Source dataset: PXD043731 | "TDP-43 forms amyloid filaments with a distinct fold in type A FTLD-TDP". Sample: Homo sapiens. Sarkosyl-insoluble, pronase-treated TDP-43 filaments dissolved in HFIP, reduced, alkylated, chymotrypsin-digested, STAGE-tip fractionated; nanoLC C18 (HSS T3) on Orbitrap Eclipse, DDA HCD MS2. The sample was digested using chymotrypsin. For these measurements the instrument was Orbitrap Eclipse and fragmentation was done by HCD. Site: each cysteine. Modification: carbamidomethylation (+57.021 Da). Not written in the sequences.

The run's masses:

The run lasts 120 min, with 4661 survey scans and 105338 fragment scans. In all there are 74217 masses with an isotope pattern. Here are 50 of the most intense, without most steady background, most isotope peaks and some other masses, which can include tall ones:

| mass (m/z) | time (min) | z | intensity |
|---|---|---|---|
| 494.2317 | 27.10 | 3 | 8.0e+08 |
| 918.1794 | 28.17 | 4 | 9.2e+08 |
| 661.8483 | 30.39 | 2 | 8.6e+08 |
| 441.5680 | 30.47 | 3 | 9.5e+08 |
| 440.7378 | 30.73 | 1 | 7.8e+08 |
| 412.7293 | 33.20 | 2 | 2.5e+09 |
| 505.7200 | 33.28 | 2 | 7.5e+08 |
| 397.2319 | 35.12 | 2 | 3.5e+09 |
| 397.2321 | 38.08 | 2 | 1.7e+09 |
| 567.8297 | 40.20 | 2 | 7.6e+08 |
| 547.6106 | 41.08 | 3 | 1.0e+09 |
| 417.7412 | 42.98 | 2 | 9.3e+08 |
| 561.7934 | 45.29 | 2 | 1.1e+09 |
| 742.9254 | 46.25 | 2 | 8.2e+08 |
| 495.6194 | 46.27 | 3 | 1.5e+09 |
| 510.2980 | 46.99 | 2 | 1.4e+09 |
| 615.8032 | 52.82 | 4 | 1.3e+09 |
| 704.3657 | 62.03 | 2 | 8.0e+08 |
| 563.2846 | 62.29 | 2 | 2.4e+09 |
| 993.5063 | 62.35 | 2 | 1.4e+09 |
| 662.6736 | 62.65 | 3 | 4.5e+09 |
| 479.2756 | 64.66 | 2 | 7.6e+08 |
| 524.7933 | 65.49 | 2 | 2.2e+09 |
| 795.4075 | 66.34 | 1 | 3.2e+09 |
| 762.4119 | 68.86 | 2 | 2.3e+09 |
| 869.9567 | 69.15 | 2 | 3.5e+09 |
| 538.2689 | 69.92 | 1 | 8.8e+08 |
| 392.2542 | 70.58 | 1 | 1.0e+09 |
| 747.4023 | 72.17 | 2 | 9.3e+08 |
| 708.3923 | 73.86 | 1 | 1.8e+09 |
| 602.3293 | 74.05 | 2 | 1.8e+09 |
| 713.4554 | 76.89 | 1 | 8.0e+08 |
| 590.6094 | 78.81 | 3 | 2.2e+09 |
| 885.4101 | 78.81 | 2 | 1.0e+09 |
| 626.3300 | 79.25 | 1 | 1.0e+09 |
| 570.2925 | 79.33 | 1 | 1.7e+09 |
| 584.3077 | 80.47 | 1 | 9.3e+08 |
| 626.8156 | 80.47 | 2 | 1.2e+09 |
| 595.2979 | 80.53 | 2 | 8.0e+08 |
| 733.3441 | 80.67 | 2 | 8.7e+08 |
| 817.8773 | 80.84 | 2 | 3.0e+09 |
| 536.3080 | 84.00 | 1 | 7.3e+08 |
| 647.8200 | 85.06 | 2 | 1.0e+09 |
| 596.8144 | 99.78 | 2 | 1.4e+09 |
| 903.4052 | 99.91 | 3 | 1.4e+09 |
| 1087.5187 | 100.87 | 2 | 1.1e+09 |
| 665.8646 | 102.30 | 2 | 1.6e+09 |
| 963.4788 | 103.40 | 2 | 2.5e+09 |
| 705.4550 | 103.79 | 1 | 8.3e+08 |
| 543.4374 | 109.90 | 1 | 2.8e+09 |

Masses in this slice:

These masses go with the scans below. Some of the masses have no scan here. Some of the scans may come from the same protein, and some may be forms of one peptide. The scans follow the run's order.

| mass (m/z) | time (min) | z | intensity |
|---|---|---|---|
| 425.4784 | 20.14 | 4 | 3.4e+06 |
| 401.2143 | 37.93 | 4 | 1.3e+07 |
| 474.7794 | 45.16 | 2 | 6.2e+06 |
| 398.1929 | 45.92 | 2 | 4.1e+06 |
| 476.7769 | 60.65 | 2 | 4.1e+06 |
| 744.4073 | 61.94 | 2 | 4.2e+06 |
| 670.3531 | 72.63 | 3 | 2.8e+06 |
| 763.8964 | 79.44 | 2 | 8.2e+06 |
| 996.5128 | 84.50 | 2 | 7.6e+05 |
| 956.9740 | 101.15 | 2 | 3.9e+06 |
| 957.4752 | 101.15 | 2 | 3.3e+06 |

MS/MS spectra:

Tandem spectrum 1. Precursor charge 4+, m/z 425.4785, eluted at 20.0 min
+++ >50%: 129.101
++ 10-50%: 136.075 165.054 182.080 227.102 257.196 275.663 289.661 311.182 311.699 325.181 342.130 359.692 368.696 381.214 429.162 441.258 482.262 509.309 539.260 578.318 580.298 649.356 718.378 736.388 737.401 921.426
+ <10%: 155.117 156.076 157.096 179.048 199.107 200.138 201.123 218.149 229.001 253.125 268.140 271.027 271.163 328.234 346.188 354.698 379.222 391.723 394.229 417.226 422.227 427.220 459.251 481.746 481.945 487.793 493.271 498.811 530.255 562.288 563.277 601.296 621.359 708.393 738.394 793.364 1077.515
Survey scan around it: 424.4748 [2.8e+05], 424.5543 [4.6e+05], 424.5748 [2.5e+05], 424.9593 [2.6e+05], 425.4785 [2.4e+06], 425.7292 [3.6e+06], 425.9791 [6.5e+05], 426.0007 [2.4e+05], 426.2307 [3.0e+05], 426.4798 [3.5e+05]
Fragment assignments: 182.080 = y1, 381.214 = y3, 509.309 = y4, 311.699 = y5++, 482.262 = y8++, 157.096 = b2, 441.258 = b4, 578.318 = b5, 289.661 = b5++, 649.356 = b6, 325.181 = b6++, 736.388 = b7, 368.696 = b7++, 417.226 = b8++, 481.746 = b9++, 1077.515 = b10, 539.260 = b10++, 718.378 = b7-H2O, 359.692 = b7-H2O++, 530.255 = b10-H2O++, 129.101 = a2, 621.359 = a6, 708.393 = a7, 199.107 = internal PE-CO, 200.138 = internal KA, 227.102 = internal PE, 257.196 = internal KK, 328.234 = internal KKA, 342.130 = internal PED, 422.227 = internal QRH, 429.162 = internal SPED, 136.075 = Imm-Y
Likeliest peptide: GVQRHASPEDIKKAY
How sure: near certain
Alternative assignments: none
Source protein: DnaJ homolog subfamily B member 6 (DNAJB6, O75190)

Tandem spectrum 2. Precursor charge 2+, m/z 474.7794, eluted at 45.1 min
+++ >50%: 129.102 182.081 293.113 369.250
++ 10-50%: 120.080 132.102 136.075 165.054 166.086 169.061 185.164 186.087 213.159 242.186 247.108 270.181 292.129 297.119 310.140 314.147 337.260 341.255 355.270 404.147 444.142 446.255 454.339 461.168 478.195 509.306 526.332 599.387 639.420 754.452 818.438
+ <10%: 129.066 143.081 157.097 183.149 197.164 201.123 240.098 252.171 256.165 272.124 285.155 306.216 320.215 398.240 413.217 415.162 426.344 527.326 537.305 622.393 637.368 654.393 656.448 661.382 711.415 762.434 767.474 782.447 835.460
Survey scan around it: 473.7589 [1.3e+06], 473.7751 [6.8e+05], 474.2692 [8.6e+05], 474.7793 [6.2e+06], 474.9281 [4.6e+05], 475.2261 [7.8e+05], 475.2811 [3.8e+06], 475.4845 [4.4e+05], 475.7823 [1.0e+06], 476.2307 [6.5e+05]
Fragment assignments: 182.081 = y1, 310.140 = y2, 835.460 = y7, 242.186 = b2, 355.270 = b3, 454.339 = b4, 639.420 = b6, 320.215 = b6++, 767.474 = b7, 292.129 = y2-H2O, 293.113 = y2-NH3, 478.195 = y4-NH3, 818.438 = y7-NH3, 337.260 = b3-H2O, 622.393 = b6-NH3, 426.344 = a4, 270.181 = internal LVG, 285.155 = internal VGQ, 314.147 = internal GQQ, 341.255 = internal KLV, 398.240 = internal LVGQ, 413.217 = internal VGQQ, 136.075 = Imm-Y
Likeliest peptide: LKLVGQQY
How sure: very likely
Alternative assignments: none
Source protein: Ras GTPase-activating protein nGAP (RASAL2, Q9UJF2)

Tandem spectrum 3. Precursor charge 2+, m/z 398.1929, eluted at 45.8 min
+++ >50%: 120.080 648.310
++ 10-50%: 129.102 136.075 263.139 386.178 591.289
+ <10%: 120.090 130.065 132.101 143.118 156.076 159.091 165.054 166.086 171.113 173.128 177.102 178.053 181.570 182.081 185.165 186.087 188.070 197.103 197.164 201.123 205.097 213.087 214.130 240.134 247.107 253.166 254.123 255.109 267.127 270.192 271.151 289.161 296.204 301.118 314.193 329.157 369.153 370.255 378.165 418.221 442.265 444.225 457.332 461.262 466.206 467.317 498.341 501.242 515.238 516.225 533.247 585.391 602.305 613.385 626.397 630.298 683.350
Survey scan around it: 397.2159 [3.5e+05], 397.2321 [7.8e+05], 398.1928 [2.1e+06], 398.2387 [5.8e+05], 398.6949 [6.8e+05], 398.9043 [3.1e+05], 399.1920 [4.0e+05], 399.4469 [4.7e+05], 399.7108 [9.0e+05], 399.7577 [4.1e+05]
Fragment assignments: 166.086 = y1, 263.139 = y2, 378.165 = y3, 591.289 = y5, 648.310 = y6, 205.097 = b2, 418.221 = b4, 533.247 = b5, 267.127 = b5++, 630.298 = b6, 515.238 = b5-H2O, 516.225 = b5-NH3, 177.102 = a2, 602.305 = a6, 213.087 = internal DP, 214.130 = internal GR, 271.151 = internal GGR, 329.157 = internal GRD, 386.178 = internal GGRD, 120.080 = Imm-F
Likeliest peptide: FGGRDPF
How sure: near certain
Alternative assignments: none
Source protein: DnaJ homolog subfamily B member 6 (DNAJB6, O75190)

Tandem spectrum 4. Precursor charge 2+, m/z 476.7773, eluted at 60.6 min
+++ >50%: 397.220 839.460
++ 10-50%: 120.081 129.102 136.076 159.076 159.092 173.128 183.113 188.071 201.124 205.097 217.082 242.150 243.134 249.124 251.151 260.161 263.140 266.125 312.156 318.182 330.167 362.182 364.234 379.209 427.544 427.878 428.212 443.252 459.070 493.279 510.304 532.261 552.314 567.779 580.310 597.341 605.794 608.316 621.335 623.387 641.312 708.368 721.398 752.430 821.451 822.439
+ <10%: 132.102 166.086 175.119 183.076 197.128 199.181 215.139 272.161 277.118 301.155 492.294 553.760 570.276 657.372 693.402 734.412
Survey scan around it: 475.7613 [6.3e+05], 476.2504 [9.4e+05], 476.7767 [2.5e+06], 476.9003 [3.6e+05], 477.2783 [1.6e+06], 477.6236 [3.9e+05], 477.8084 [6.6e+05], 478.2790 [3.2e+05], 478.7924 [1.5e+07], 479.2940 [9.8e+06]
Fragment assignments: 132.102 = y1, 260.161 = y2, 397.220 = y3, 510.304 = y4, 623.387 = y5, 752.430 = y6, 839.460 = y7, 201.124 = b2, 330.167 = b3, 443.252 = b4, 821.451 = b7, 242.150 = y2-H2O, 243.134 = y2-NH3, 379.209 = y3-H2O, 492.294 = y4-H2O, 493.279 = y4-NH3, 822.439 = y7-NH3, 183.113 = b2-H2O, 312.156 = b3-H2O, 173.128 = a2, 364.234 = internal IIH
Likeliest peptide: ISEIIHQL
How sure: near certain
Alternative assignments: none
Source protein: Tripartite motif-containing protein 2 (TRIM2, Q9C040)

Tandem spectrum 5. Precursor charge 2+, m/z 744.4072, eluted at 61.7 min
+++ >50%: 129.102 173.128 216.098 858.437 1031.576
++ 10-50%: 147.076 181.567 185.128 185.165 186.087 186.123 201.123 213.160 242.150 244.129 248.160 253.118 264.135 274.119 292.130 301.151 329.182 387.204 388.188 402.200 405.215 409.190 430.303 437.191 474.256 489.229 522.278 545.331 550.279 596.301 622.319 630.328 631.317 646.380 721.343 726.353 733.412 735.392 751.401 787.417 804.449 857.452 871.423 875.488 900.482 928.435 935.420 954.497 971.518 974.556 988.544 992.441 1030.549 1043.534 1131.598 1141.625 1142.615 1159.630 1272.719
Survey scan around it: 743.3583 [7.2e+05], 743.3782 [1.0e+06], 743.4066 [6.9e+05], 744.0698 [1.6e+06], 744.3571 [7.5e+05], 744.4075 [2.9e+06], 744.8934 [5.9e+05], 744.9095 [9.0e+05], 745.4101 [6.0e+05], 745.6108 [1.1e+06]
Fragment assignments: 430.303 = y4, 545.331 = y5, 646.380 = y6, 733.412 = y7, 804.449 = y8, 875.488 = y9, 974.556 = y10, 1031.576 = y11, 1159.630 = y12, 1272.719 = y13, 216.098 = b2, 329.182 = b3, 622.319 = b13++, 787.417 = y8-NH3, 1141.625 = y12-H2O, 1142.615 = y12-NH3, 596.301 = b6-NH3, 242.150 = internal VAA, 301.151 = internal N[Deamidated]GK, 402.200 = internal TN[Deamidated]GK
Likeliest peptide: TNLQGVAASTN[Deamidated]GKIL
How sure: near certain
Alternative assignments: none
Source protein: Tripartite motif-containing protein 2 (TRIM2, Q9C040)

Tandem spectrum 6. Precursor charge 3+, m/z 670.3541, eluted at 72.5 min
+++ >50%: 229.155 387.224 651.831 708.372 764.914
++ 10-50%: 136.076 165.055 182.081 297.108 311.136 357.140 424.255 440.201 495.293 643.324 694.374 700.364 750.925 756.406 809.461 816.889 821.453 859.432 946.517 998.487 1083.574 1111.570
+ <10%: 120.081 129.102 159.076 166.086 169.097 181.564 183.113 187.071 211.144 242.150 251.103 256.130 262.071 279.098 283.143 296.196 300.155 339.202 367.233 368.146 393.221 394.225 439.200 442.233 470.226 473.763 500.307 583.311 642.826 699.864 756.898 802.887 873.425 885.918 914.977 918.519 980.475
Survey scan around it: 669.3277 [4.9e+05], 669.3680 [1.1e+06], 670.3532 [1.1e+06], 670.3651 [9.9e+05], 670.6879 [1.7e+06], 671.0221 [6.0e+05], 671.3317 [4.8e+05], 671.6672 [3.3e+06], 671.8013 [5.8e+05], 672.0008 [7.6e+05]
Fragment assignments: 182.081 = y1, 297.108 = y2, 368.146 = y3, 809.461 = b8, 946.517 = b9, 473.763 = b9++, 651.831 = b13++, 708.372 = b14++, 764.914 = b15++, 821.453 = b16++, 279.098 = y2-H2O, 642.826 = b13-H2O++, 643.324 = b13-NH3++, 699.864 = b14-NH3++, 756.406 = b15-NH3++, 918.519 = a9, 159.076 = internal TG, 187.071 = internal AD, 256.130 = internal PTG, 300.155 = internal IAD, 357.140 = internal PSGD, 470.226 = internal PSGDI, 583.311 = internal PSGDII, 136.076 = Imm-Y, 700.364 = b14-NH3++ iso1
Likeliest peptide: QRPTGVAVHPSGDIIIADY
How sure: very likely
Alternative assignments: none
Source protein: Tripartite motif-containing protein 2 (TRIM2, Q9C040)

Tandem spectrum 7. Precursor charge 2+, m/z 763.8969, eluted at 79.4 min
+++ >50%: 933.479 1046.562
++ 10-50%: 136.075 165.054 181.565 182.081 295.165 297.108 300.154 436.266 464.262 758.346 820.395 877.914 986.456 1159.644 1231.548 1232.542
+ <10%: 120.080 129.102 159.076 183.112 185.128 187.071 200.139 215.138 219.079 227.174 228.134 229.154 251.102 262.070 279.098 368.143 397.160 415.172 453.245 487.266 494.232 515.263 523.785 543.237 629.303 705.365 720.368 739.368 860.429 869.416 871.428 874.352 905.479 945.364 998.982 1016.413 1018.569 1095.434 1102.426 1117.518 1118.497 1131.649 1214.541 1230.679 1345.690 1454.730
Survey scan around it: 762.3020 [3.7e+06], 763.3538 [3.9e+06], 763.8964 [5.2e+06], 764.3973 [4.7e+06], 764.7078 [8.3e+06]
Against scan 6, the neutral mass is about 482.26 Da lighter. Shared peaks include that scan's y1, y2 and y3. Moved by the same mass, divided by the ion's charge: that scan's b9 to 464.262 (b5 here), b15++ to 523.785 (b11++ here).
Fragment assignments: 182.081 = y1, 297.108 = y2, 368.143 = y3, 228.134 = b3, 464.262 = b5, 705.365 = b8, 820.395 = b9, 933.479 = b10, 1046.562 = b11, 523.785 = b11++, 1159.644 = b12, 1230.679 = b13, 1345.690 = b14, 279.098 = y2-H2O, 129.102 = a2, 200.139 = a3, 436.266 = a5, 905.479 = a10, 1018.569 = a11, 1131.649 = a12, 159.076 = internal AD-CO, 185.128 = internal IA, 187.071 = internal AD, 227.174 = internal II, 300.154 = internal IAD, 136.075 = Imm-Y
Likeliest peptide: GVAVHPSGDIIIADY
How sure: near certain
Alternative assignments: none
Source protein: Tripartite motif-containing protein 2 (TRIM2, Q9C040)

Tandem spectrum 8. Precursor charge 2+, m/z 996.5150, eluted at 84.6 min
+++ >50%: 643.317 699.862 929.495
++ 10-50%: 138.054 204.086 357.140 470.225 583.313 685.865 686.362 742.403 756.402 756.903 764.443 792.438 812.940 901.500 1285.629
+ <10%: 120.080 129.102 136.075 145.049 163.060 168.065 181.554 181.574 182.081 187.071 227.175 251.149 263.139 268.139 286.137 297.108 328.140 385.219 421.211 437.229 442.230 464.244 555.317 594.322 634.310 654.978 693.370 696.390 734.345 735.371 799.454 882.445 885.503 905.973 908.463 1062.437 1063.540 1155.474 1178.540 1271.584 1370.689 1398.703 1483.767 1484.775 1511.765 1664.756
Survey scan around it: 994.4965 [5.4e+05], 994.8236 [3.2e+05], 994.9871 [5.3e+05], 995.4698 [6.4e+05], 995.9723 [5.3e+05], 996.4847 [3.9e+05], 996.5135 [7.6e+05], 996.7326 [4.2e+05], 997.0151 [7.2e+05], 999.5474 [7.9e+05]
Against scan 6, the neutral mass is about 17.03 Da lighter. Recurring here: scan 6's y1 and y2. Shifted by that mass, divided by the ion's charge: scan 6's b8 to 792.438, b9 to 929.495, b13++ to 643.317, b14++ to 699.862, b15++ to 756.402.
Fragment assignments: 182.081 = y1, 297.108 = y2, 594.322 = y5, 1063.540 = y10, 1370.689 = y13, 735.371 = y14++, 268.139 = b2, 693.370 = b7, 792.438 = b8, 929.495 = b9, 1285.629 = b13, 643.317 = b13++, 1398.703 = b14, 699.862 = b14++, 756.402 = b15++, 812.940 = b16++, 905.973 = b18++, 634.310 = b13-H2O++, 764.443 = a8, 901.500 = a9, 187.071 = internal AD, 227.175 = internal II, 357.140 = internal PSGD, 470.225 = internal PSGDI, 583.313 = internal PSGDII, 136.075 = Imm-Y, 756.903 = b15++ iso1
Likeliest peptide: [Gln->pyro-Glu]-QRPTGVAVHPSGDIIIADY
How sure: near certain
Alternative assignments: none
Source protein: Tripartite motif-containing protein 2 (TRIM2, Q9C040)

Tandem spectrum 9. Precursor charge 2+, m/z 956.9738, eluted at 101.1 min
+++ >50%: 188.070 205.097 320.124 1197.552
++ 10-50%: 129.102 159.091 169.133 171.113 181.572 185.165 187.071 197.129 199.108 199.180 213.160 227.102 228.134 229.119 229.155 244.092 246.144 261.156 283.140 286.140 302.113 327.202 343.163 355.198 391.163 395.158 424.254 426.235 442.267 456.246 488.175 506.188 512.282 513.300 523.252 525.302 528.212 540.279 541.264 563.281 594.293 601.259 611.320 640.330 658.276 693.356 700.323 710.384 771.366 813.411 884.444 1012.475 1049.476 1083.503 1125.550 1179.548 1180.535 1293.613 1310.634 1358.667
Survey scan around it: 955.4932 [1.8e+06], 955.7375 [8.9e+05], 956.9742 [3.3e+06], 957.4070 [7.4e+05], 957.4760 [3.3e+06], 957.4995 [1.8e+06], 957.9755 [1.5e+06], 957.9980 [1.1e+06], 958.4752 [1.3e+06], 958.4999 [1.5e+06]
Fragment assignments: 205.097 = y1, 320.124 = y2, 391.163 = y3, 283.140 = b3, 540.279 = b6, 611.320 = b7, 710.384 = b8, 1083.503 = b12, 1197.552 = b13, 1310.634 = b14, 302.113 = y2-H2O, 813.411 = y7-NH3, 523.252 = b6-NH3, 594.293 = b7-NH3, 693.356 = b8-NH3, 1179.548 = b13-H2O, 1180.535 = b13-NH3, 1293.613 = b14-NH3, 512.282 = a6, 228.134 = internal GVA, 286.140 = internal AVD, 327.202 = internal GVAV, 355.198 = internal PTGV, 426.235 = internal PTGVA, 525.302 = internal PTGVAV, 159.091 = Imm-W
Likeliest peptide: NAPTGVAVDSNGNIIVADW
How sure: near certain
Alternative assignments: none
Source protein: Tripartite motif-containing protein 2 (TRIM2, Q9C040) (or a close relative)

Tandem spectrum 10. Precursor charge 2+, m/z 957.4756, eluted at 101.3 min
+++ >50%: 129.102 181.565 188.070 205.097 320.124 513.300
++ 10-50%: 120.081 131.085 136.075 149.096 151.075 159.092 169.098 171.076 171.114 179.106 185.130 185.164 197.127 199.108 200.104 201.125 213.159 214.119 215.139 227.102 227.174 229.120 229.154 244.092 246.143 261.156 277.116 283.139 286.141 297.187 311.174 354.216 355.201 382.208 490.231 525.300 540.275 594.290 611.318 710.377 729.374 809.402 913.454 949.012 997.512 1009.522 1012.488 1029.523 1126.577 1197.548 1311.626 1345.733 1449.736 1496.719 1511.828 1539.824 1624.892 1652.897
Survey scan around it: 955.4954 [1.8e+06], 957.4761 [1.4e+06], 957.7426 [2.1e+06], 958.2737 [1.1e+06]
Fragment assignments: 205.097 = y1, 320.124 = y2, 490.231 = y4, 283.139 = b3, 540.275 = b6, 611.318 = b7, 710.377 = b8, 1197.548 = b13, 594.290 = b7-NH3, 159.092 = Imm-W
Likeliest peptide: NAPTGVAVDSNGNIIVADW isolated at M+1
How sure: very likely
Alternative assignments: none
Source protein: Tripartite motif-containing protein 2 (TRIM2, Q9C040) (or a close relative)

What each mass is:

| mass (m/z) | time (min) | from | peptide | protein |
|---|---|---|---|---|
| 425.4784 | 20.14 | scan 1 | GVQRHASPEDIKKAY | DNAJB6 |
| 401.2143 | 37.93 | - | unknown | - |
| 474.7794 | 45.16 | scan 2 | LKLVGQQY | RASAL2 |
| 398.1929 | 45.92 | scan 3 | FGGRDPF | DNAJB6 |
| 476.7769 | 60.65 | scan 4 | ISEIIHQL | TRIM2 |
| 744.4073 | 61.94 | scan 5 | TNLQGVAASTN[Deamidated]GKIL | TRIM2 |
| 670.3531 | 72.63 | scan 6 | QRPTGVAVHPSGDIIIADY | TRIM2 |
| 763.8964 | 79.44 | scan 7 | GVAVHPSGDIIIADY | TRIM2 |
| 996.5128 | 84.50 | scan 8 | [Gln->pyro-Glu]-QRPTGVAVHPSGDIIIADY | TRIM2 |
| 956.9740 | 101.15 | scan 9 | NAPTGVAVDSNGNIIVADW | TRIM2 (or a close relative) |
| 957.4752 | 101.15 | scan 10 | NAPTGVAVDSNGNIIVADW isolated at M+1 | TRIM2 (or a close relative) |

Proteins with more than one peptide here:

- Scans 1 and 3: 2 peptides of DnaJ homolog subfamily B member 6 (DNAJB6, O75190). These scans cover residues 9-23 and 104-110 of its 326 residues.
- Scans 4, 5, 6, 7, 8, 9 and 10: 5 peptides of Tripartite motif-containing protein 2 (TRIM2, Q9C040). These scans cover residues 186-193, 487-501, 534-552 and 670-688 of its 744 residues. 1 of the peptides could also come from a close relative.